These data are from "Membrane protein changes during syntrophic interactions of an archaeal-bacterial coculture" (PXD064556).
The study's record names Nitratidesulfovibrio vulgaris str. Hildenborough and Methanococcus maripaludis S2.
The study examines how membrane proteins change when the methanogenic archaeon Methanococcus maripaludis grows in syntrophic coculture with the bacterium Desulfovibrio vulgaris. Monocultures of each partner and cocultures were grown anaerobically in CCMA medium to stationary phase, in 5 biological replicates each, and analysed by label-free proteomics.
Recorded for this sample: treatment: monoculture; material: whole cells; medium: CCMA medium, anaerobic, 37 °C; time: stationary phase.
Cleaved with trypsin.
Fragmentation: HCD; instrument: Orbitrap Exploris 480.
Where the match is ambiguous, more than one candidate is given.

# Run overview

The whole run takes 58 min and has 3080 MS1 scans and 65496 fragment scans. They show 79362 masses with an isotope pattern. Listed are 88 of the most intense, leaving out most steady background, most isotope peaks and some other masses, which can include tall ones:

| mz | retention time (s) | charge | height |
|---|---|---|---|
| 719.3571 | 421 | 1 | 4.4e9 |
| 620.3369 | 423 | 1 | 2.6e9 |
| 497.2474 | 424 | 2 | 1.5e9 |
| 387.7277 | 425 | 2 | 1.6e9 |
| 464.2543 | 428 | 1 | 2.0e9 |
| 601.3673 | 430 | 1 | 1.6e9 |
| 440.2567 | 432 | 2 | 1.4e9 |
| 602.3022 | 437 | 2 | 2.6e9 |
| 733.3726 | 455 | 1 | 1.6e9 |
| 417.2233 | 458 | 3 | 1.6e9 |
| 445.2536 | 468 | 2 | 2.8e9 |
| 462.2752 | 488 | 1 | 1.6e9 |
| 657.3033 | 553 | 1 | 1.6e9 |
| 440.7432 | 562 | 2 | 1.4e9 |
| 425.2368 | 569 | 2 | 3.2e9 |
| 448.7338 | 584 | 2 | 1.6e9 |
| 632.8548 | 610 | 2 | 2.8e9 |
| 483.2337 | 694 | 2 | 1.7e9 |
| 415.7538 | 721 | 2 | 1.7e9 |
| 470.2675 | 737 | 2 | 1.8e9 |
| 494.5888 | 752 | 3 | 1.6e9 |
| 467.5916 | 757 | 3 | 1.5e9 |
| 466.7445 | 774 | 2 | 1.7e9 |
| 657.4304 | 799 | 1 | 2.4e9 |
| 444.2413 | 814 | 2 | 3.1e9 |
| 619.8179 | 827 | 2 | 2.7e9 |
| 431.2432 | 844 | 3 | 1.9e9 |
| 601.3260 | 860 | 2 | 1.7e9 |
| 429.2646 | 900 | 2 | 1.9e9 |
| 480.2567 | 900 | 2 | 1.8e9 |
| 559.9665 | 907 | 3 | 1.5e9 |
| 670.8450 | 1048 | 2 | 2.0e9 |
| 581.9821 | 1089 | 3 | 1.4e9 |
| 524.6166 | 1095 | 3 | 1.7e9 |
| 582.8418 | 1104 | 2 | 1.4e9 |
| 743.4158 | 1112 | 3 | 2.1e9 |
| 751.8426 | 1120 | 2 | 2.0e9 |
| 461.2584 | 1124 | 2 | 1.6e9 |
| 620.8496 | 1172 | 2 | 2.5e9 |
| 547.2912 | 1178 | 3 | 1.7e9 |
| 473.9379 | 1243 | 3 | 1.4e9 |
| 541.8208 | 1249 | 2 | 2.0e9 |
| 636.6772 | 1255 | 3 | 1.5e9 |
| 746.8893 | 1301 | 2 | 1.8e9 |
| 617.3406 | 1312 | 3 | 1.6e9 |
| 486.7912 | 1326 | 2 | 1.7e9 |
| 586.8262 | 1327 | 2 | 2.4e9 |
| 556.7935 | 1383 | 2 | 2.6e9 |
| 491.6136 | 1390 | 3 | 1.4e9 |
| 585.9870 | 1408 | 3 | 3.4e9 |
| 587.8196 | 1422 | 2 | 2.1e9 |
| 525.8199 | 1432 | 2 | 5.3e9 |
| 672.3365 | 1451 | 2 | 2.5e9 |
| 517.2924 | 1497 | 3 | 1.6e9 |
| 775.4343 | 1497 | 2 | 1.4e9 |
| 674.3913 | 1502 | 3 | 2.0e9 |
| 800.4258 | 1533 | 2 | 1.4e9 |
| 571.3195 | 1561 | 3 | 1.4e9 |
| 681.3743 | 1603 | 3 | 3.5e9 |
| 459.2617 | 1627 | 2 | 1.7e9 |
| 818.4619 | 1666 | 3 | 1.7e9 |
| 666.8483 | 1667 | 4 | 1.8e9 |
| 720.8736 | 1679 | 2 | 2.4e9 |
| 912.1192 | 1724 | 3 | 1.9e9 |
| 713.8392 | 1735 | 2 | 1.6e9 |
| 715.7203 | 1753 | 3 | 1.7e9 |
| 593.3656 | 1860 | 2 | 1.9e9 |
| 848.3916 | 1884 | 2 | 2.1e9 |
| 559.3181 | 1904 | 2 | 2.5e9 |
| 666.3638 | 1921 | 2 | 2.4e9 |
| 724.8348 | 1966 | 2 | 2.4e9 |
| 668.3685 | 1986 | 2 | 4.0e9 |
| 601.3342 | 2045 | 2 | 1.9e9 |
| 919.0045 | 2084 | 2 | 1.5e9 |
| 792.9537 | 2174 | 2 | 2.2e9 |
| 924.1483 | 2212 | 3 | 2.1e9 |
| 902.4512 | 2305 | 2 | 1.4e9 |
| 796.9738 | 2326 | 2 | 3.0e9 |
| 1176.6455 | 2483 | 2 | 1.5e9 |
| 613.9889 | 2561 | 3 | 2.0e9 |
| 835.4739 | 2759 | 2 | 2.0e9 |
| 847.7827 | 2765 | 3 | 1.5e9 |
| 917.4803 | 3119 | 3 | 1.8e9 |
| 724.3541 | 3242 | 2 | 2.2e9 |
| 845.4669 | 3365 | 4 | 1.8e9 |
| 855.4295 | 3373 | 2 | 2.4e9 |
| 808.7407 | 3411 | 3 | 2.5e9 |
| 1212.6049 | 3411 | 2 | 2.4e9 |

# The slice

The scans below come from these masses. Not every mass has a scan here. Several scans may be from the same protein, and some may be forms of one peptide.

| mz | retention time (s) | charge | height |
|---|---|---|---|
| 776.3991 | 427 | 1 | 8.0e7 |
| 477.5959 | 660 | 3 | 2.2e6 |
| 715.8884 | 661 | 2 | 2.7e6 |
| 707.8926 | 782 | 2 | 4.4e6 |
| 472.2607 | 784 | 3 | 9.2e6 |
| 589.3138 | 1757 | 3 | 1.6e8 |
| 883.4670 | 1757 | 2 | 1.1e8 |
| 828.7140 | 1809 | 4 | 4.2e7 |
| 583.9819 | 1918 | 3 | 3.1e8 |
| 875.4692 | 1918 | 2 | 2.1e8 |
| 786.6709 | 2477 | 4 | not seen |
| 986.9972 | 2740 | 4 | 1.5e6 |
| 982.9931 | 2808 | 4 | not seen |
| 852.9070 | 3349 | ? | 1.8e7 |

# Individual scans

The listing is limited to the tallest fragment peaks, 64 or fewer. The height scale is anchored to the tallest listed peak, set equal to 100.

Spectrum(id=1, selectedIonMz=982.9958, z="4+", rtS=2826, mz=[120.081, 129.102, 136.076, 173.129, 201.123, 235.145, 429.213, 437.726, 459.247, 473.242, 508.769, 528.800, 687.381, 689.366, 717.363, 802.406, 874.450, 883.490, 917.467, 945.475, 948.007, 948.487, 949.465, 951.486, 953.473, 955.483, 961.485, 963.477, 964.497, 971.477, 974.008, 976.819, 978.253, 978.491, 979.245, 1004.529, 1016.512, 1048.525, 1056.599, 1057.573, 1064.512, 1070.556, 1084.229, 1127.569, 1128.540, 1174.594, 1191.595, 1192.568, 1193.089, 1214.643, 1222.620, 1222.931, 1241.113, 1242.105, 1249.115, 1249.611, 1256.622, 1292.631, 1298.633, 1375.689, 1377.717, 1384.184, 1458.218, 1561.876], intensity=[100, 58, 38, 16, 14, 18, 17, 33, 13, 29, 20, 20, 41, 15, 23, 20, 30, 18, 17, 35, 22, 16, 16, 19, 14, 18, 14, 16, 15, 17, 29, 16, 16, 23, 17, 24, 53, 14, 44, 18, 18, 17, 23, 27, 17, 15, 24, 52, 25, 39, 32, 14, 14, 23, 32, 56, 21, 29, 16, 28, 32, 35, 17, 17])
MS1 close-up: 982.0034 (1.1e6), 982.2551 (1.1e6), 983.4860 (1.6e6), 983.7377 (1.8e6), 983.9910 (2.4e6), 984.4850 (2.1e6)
Candidate sequences: no confident match

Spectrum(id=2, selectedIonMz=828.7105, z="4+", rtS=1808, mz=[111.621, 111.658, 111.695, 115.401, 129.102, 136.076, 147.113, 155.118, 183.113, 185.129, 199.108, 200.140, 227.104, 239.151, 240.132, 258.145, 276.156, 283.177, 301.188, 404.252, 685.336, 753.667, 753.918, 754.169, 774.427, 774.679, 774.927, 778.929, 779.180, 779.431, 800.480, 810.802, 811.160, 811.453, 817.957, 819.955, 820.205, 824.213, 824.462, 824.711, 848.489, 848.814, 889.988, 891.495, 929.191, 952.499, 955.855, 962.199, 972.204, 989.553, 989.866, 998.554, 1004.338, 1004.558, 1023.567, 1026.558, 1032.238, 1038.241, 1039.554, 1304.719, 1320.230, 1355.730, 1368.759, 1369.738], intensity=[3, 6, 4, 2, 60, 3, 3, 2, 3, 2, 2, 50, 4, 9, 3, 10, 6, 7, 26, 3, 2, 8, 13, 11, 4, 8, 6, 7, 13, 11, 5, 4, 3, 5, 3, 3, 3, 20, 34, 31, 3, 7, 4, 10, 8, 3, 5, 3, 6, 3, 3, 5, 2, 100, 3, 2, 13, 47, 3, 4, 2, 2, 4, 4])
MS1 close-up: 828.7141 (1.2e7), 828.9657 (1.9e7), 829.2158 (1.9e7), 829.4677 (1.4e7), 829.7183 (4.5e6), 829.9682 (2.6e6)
Candidate sequences: no reliable match

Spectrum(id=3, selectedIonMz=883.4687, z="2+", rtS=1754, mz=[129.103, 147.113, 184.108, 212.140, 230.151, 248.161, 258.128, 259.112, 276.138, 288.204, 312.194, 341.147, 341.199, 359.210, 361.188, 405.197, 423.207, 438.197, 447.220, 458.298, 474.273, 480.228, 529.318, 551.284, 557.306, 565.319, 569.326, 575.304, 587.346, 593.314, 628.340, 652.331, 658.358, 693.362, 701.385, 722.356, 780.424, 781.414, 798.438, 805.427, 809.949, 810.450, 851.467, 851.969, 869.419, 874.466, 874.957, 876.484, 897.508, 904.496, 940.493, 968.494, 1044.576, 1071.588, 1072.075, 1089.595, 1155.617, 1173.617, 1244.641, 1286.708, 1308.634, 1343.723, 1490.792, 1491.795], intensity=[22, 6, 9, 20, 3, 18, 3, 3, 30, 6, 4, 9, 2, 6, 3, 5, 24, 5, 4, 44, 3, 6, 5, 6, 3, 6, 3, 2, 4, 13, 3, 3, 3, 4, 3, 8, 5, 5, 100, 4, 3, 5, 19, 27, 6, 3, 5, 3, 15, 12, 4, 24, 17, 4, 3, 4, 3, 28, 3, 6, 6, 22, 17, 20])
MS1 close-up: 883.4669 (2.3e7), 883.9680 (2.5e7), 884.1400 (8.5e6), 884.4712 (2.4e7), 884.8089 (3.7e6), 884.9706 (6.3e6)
Candidate sequences: {"M(ox)KFGIEFVPNEPITK": "very strong, 99%"}
Source protein: 5,10-methylenetetrahydromethanopterin reductase (mer, Q6M159)
Matched peaks: 129.103 [y1-H2O+]; 147.113 [y1+]; 212.140 [b2-CH4SO+]; 230.151 [y2-H2O+]; 248.161 [y2+]; 258.128 [b2-H2O+]; 259.112 [b2-NH3+]; 276.138 [b2+]; 312.194 [int(PIT)]; 341.147 [int(PNE)]; 359.210 [b3-CH4SO+]; 405.197 [b3-H2O+]; 423.207 [b3+]; 438.197 [int(PNEP)]; 458.298 [y4+]; 480.228 [b4+]; 529.318 [b5-CH4SO+]; 551.284 [int(PNEPI)]; 565.319 [a5+]; 569.326 [y5-H2O+]; 575.304 [b5-H2O+]; 587.346 [y5+]; 593.314 [b5+]; 652.331 [int(PNEPIT)]; 658.358 [b6-CH4SO+]; 701.385 [y6+]; 722.356 [b6+]; 780.424 [y7-H2O+]; 781.414 [y7-NH3+]; 798.438 [y7+]; 805.427 [b7-CH4SO+]; 809.949 [y14++]; 810.450 [y14++ iso1]; 851.467 [prec-CH4SO++]; 851.969 [prec-CH4SO++ iso1]; 869.419 [b7+]; 874.466 [prec-H2O++]; 874.957 [prec-NH3++]; 897.508 [y8+]; 904.496 [b8-CH4SO+]; 940.493 [a8+]; 968.494 [b8+]; 1044.576 [y9+]; 1155.617 [y10-H2O+]; 1173.617 [y10+]; 1244.641 [b11-CH4SO+]; 1286.708 [y11+]; 1308.634 [b11+]; 1343.723 [y12+]; 1490.792 [y13+]; 1491.795 [y13+ iso1]

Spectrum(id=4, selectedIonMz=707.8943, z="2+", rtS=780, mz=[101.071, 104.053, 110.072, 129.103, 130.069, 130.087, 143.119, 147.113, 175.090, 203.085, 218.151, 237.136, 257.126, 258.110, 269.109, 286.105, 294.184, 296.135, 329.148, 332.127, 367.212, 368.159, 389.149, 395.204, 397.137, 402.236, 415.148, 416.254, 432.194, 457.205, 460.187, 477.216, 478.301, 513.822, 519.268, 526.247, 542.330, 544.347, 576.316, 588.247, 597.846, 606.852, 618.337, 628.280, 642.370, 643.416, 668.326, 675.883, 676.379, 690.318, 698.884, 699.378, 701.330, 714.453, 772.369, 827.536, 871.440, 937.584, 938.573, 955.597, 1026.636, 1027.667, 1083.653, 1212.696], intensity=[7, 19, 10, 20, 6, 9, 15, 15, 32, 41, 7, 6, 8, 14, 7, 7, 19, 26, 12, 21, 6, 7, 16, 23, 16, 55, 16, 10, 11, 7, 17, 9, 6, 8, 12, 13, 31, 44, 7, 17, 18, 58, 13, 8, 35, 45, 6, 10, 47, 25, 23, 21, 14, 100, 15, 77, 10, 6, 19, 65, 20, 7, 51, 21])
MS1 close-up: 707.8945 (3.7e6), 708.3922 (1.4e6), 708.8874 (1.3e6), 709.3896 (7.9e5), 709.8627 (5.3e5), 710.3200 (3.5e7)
Candidate sequences: {"MAEGAQLAIKPSAK": "very strong, 99%"}
Source protein: a variant or close relative of 5,10-methylenetetrahydromethanopterin reductase (mer, Q6M159)
Matched peaks: 101.071 [Q immonium]; 104.053 [M immonium]; 129.103 [y1-H2O+]; 130.087 [y1-NH3+]; 147.113 [y1+]; 175.090 [a2+]; 203.085 [b2+]; 218.151 [y2+]; 257.126 [int(GAQ)]; 258.110 [int(AEG)]; 329.148 [int(AEGA)]; 332.127 [b3+]; 389.149 [b4+]; 402.236 [y4+]; 432.194 [a5+]; 460.187 [b5+]; 478.301 [y9++]; 513.822 [y10++]; 542.330 [y11++]; 588.247 [b6+]; 597.846 [y12-H2O++]; 606.852 [y12++]; 642.370 [y13++]; 643.416 [y6+]; 698.884 [prec-H2O++]; 699.378 [prec-NH3++]; 701.330 [b7+]; 714.453 [y7+]; 772.369 [b8+]; 827.536 [y8+]; 937.584 [y9-H2O+]; 938.573 [y9-NH3+]; 955.597 [y9+]; 1026.636 [y10+]; 1083.653 [y11+]; 1212.696 [y12+]

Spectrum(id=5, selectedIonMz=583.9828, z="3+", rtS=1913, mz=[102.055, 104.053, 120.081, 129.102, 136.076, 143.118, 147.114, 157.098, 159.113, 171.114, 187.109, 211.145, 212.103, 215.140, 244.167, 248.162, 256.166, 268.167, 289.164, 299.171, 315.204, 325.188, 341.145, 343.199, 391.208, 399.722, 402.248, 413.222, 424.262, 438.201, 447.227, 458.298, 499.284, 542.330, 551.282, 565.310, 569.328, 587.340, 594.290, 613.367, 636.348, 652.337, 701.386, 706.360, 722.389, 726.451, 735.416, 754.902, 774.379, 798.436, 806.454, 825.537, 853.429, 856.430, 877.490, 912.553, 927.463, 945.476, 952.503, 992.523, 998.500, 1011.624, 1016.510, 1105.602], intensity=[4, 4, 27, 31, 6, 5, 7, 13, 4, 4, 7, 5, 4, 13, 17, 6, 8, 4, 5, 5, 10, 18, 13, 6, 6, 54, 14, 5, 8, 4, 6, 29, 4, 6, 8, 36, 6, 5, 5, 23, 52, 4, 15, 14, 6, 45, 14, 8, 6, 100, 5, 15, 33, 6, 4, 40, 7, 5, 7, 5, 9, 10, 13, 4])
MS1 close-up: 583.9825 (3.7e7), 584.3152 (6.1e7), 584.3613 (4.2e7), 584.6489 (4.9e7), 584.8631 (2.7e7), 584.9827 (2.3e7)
Against scan 3, the neutral mass is about 16.00 Da lighter. The peaks in common include scan 3's y1+, y2+, y4+, y5+, y6+ and y7+. Shifted by that mass: scan 3's b6+ to 706.360, b7+ to 853.429, b8+ to 952.503.
Candidate sequences: {"MKFGIEFVPNEPITK": "very strong, 99%"}
Source protein: 5,10-methylenetetrahydromethanopterin reductase (mer, Q6M159)
Matched peaks: 102.055 [E immonium]; 104.053 [M immonium]; 120.081 [F immonium]; 129.102 [y1-H2O+]; 147.114 [y1+]; 248.162 [y2+]; 289.164 [b5++]; 341.145 [int(PNE)]; 391.208 [y7-NH3++]; 399.722 [y7++]; 438.201 [int(PNEP)]; 447.227 [int(FGIE)]; 458.298 [y4+]; 551.282 [int(PNEPI)]; 569.328 [y5-H2O+]; 587.340 [y5+]; 701.386 [y6+]; 706.360 [b6+]; 798.436 [y7+]; 853.429 [b7+]; 952.503 [b8+]
Likely interfering peptide: ELSGMKLDAAVAYLNR, 3+, precursor 584.31. Ions: 402.248 [y3+]; 565.310 [y4+]; 636.348 [y5+]; 735.416 [y6+]; 806.454 [y7+]; 877.490 [y8+]; 945.476 [b9+]; 992.523 [y9+]; 1016.510 [b10+]; 1105.602 [y10+]

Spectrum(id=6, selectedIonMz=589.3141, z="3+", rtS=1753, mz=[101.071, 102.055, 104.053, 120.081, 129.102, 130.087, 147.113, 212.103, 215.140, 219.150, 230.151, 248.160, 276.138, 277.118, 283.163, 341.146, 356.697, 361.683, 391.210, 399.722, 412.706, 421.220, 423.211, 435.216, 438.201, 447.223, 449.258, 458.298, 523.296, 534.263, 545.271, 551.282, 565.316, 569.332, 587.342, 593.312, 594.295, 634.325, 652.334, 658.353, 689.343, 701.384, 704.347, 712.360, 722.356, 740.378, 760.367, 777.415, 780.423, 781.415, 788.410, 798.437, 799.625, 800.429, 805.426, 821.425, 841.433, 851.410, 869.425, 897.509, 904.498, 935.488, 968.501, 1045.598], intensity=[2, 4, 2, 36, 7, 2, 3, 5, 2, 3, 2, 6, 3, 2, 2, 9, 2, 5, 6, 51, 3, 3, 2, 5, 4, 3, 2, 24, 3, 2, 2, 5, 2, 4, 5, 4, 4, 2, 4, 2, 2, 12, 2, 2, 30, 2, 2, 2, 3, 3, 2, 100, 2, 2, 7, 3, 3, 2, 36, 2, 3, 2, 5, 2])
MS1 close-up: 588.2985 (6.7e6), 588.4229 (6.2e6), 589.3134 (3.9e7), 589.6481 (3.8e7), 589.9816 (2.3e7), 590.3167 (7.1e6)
The same neutral mass as scan 3, at another charge and at about the same time. The peaks in common include scan 3's b8+, y1+, y2+, y4+, y5+, y6+, y7+ and y8+.
Candidate sequences: {"M(ox)KFGIEFVPNEPITK": "very strong, 99%"}
Source protein: 5,10-methylenetetrahydromethanopterin reductase (mer, Q6M159)
Matched peaks: 102.055 [E immonium]; 104.053 [M immonium]; 120.081 [F immonium]; 129.102 [y1-H2O+]; 130.087 [y1-NH3+]; 147.113 [y1+]; 212.103 [int(PN)]; 215.140 [int(IT)]; 230.151 [y2-H2O+]; 248.160 [y2+]; 276.138 [b2+]; 277.118 [int(EF)]; 341.146 [int(PNE)]; 361.683 [b6++]; 391.210 [y7-NH3++]; 399.722 [y7++]; 423.211 [b3+]; 435.216 [b7++]; 438.201 [int(PNEP)]; 447.223 [int(FGIE)]; 449.258 [y8++]; 458.298 [y4+]; 551.282 [int(PNEPI)]; 565.316 [a5+]; 569.332 [y5-H2O+]; 587.342 [y5+]; 593.312 [b5+]; 652.334 [int(PNEPIT)]; 658.353 [b6-CH4SO+]; 701.384 [y6+]; 704.347 [b6-H2O+]; 722.356 [b6+]; 780.423 [y7-H2O+]; 781.415 [y7-NH3+]; 798.437 [y7+]; 805.426 [b7-CH4SO+]; 841.433 [a7+]; 851.410 [b7-H2O+]; 869.425 [b7+]; 897.509 [y8+]; 904.498 [b8-CH4SO+]; 968.501 [b8+]

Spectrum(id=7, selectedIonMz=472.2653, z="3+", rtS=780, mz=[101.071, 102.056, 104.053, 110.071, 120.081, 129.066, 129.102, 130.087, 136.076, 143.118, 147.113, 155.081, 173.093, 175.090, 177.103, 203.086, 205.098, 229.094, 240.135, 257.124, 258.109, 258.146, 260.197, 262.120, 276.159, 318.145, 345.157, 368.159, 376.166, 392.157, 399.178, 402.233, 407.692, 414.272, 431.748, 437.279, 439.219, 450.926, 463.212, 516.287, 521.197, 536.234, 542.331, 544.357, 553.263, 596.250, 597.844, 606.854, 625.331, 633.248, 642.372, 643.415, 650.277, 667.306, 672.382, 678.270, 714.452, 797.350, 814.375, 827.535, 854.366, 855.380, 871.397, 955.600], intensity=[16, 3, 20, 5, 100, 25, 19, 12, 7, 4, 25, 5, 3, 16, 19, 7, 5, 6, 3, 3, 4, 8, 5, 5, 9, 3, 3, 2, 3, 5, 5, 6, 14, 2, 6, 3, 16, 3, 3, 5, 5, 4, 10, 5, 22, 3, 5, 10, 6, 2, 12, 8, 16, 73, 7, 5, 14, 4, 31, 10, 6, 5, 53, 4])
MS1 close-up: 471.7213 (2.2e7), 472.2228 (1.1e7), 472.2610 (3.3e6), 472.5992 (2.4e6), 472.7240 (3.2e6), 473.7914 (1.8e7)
The same neutral mass as scan 4, in a different charge state and at about the same time. Shared peaks include that scan's y4+, y6+, y7+, y8+, y9+, y11++, y12++ and y13++.
Candidate sequences: {"MAEGAQLAIKPSAK": "very strong, 99%"}
Source protein: a variant or close relative of 5,10-methylenetetrahydromethanopterin reductase (mer, Q6M159)
Matched peaks: 101.071 [Q immonium]; 102.056 [E immonium]; 104.053 [M immonium]; 129.102 [y1-H2O+]; 130.087 [y1-NH3+]; 147.113 [y1+]; 175.090 [a2+]; 203.086 [b2+]; 257.124 [int(GAQ)]; 258.109 [int(AEG)]; 402.233 [y4+]; 414.272 [y8++]; 542.331 [y11++]; 597.844 [y12-H2O++]; 606.854 [y12++]; 642.372 [y13++]; 643.415 [y6+]; 714.452 [y7+]; 827.535 [y8+]; 955.600 [y9+]
Likely interfering peptide: AGFNNYEK, 2+, precursor 471.72. Ions: 129.066 [b2+]; 439.219 [y3+]; 553.263 [y4+]; 667.306 [y5+]; 814.375 [y6+]; 871.397 [y7+]

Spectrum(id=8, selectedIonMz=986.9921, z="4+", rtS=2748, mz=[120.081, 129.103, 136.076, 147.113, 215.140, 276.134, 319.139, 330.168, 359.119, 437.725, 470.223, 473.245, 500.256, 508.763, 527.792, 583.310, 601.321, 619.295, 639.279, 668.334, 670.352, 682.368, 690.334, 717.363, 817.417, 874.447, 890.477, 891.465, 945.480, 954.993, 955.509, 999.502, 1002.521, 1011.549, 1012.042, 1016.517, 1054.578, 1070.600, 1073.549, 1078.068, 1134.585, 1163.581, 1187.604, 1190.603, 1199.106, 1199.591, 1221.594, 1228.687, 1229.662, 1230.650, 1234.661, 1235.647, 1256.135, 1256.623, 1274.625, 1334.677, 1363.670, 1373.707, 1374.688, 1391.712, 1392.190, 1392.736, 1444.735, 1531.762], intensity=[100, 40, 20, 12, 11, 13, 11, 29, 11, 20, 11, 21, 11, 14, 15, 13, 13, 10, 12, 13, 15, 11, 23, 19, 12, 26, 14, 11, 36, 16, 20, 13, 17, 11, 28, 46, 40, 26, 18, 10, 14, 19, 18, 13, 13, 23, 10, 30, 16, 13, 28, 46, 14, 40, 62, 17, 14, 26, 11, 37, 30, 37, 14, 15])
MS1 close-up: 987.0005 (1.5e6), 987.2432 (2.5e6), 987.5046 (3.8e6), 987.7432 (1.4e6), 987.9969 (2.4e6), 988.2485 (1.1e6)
Candidate sequences: {"AGLKEGNFGAAFGNVDEAM(ox)LEGFALYGTPEEVVEK(ac)VK": "strong, 85%"}
Source protein: a variant or close relative of 5,10-methylenetetrahydromethanopterin reductase (mer, Q6M159)
Matched peaks: 120.081 [F immonium]; 129.103 [y1-H2O+]; 136.076 [Y immonium]; 147.113 [y1+]; 276.134 [int(FGA)]; 319.139 [int(GNF)]; 437.725 [b9++]; 473.245 [b10++]; 500.256 [b11-NH3++]; 508.763 [b11++]; 670.352 [b7+]; 717.363 [b15++]; 817.417 [b8+]; 874.447 [b9+]; 945.480 [b10+]; 999.502 [b11-NH3+]; 1016.517 [b11+]; 1134.585 [y20++]; 1163.581 [b12+]; 1190.603 [y21-NH3++]; 1199.106 [y21++]; 1256.623 [y22++]
Likely interfering peptide: TLDISAVSNAQAIADEVEK, 2+, precursor 987.50. Ions: 215.140 [b2+]; 330.168 [b3+]; 601.321 [b6+]; 619.295 [y5+]; 690.334 [y6+]; 1073.549 [y10+]; 1274.625 [y12+]; 1444.735 [y14+]; 1531.762 [y15+]

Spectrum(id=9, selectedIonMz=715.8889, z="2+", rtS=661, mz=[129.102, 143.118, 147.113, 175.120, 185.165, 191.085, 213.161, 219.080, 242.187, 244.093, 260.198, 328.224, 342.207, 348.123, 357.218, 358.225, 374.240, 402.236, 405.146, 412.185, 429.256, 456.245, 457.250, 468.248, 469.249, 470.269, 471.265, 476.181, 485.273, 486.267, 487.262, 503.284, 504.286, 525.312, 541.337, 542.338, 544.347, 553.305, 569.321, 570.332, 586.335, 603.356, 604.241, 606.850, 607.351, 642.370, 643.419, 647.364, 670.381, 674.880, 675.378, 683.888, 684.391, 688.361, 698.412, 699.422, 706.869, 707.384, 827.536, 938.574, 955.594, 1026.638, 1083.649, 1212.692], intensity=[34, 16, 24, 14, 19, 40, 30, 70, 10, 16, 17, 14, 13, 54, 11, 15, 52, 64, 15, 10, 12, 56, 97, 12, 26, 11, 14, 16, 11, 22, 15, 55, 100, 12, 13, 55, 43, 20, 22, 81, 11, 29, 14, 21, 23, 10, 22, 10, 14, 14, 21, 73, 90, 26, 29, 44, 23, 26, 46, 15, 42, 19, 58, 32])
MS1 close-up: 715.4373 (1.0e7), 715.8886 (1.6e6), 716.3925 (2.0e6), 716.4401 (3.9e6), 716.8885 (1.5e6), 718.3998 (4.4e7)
Against scan 7, this peptide measures about 15.99 Da heavier. The peaks in common include scan 7's y1+, y4+, y6+, y8+, y9+, y12++ and y13++. Moved by the same mass: scan 7's b2+ to 219.080.
Candidate sequences: {"M(ox)AEGAQLAIKPSAK": "very strong, 99%"}
Source protein: a variant or close relative of 5,10-methylenetetrahydromethanopterin reductase (mer, Q6M159)
Matched peaks: 129.102 [y1-H2O+]; 147.113 [y1+]; 191.085 [a2+]; 219.080 [b2+]; 348.123 [b3+]; 402.236 [y4+]; 405.146 [b4+]; 412.185 [b5-CH4SO+]; 476.181 [b5+]; 604.241 [b6+]; 606.850 [y12++]; 607.351 [y12++ iso1]; 642.370 [y13++]; 643.419 [y6+]; 683.888 [prec-CH4SO++]; 684.391 [prec-CH4SO++ iso1]; 827.536 [y8+]; 938.574 [y9-NH3+]; 955.594 [y9+]; 1026.638 [y10+]; 1083.649 [y11+]; 1212.692 [y12+]

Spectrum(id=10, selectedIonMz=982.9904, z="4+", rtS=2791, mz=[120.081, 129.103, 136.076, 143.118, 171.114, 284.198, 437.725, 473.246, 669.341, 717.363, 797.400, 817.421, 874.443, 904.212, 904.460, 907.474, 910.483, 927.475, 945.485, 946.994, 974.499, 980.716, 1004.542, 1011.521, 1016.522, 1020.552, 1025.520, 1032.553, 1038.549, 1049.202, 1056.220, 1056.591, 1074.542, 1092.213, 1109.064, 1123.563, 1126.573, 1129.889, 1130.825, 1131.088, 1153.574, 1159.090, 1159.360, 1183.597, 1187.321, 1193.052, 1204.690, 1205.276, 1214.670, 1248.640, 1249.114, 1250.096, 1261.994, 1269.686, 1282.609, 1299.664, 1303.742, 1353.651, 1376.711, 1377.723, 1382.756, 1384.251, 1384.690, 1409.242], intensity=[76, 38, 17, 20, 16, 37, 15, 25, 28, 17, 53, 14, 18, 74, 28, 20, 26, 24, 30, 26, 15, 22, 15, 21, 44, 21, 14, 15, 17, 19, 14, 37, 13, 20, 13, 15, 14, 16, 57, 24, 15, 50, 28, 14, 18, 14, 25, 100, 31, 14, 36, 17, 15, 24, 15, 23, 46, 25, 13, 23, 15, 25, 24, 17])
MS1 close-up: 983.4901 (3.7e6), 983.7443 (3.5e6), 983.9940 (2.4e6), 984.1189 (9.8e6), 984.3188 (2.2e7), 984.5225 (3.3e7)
Candidate sequences: {"AGLKEGNFGAAFGNVDEAMLEGFALYGTPEEVVEK(ac)VK": "very weak, 30%", "AGLKEGNFGAAFGNVDEAMLEGFALYGTPEEVVEKVK(ac)": "very weak, 30%"}
Source protein: a variant or close relative of 5,10-methylenetetrahydromethanopterin reductase (mer, Q6M159), if the peptide is right
Matched peaks (first sequence): 120.081 [F immonium]; 129.103 [y1-H2O+]; 136.076 [Y immonium]; 143.118 [K(ac) immonium]; 437.725 [b9++]; 473.246 [b10++]; 717.363 [b15++]; 817.421 [b8+]; 874.443 [b9+]; 904.460 [y16++]; 927.475 [b10-H2O+]; 945.485 [b10+]; 1016.522 [b11+]; 1126.573 [y20++]

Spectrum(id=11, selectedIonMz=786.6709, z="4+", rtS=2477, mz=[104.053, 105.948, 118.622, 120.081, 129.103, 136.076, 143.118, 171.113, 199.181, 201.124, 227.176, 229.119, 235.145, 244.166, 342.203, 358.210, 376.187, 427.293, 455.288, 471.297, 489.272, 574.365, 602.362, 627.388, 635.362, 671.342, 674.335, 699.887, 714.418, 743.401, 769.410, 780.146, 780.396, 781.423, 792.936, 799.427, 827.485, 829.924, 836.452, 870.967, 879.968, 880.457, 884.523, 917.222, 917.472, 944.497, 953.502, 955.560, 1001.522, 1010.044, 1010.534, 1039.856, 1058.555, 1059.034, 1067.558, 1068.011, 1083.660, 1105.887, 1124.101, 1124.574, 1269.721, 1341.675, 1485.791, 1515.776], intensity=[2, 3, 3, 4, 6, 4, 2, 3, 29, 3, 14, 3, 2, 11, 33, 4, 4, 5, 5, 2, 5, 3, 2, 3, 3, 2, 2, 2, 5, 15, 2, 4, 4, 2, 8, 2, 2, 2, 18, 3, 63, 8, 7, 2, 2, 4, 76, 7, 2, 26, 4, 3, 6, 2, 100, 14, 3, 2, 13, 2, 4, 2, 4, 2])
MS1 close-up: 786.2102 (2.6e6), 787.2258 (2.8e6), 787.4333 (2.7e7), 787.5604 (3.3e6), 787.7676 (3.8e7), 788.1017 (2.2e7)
Candidate sequences: {"VPIYMGAQGPKMLETAGSIADGVLINASNPK via the M+1 peak": "weak, 60%"}
Source protein: a variant or close relative of 5,10-methylenetetrahydromethanopterin reductase (mer, Q6M159), if the peptide is right
Matched peaks: 104.053 [M immonium]; 129.103 [y1-H2O+]; 136.076 [Y immonium]; 244.166 [y2+]; 358.210 [y3+]; 699.887 [y14++]; 743.401 [y7+]; 955.560 [y9+]; 1515.776 [b14+]

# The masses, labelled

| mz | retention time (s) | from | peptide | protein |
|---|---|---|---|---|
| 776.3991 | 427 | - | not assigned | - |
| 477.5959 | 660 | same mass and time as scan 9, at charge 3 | M(ox)AEGAQLAIKPSAK | a variant or close relative of mer |
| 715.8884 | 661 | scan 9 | M(ox)AEGAQLAIKPSAK | a variant or close relative of mer |
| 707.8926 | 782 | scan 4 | MAEGAQLAIKPSAK | a variant or close relative of mer |
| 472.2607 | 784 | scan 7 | MAEGAQLAIKPSAK | a variant or close relative of mer |
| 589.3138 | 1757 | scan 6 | M(ox)KFGIEFVPNEPITK | mer |
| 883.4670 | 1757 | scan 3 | M(ox)KFGIEFVPNEPITK | mer |
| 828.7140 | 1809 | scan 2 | not assigned | - |
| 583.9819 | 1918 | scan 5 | MKFGIEFVPNEPITK | mer |
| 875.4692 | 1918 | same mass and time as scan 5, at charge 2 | MKFGIEFVPNEPITK | mer |
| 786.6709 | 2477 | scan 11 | VPIYMGAQGPKMLETAGSIADGVLINASNPK via the M+1 peak (uncertain) | a variant or close relative of mer, if the peptide is right |
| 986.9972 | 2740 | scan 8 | AGLKEGNFGAAFGNVDEAM(ox)LEGFALYGTPEEVVEK(ac)VK | a variant or close relative of mer |
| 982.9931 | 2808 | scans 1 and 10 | AGLKEGNFGAAFGNVDEAMLEGFALYGTPEEVVEK(ac)VK (only a guess) | a variant or close relative of mer, if the peptide is right |
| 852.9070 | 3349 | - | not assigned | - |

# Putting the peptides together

- Scans 3, 4, 5, 6, 7, 8 and 9: 3 peptides of 5,10-methylenetetrahydromethanopterin reductase (mer, Q6M159) or of its close relatives. Scans 10 and 11 may belong here too.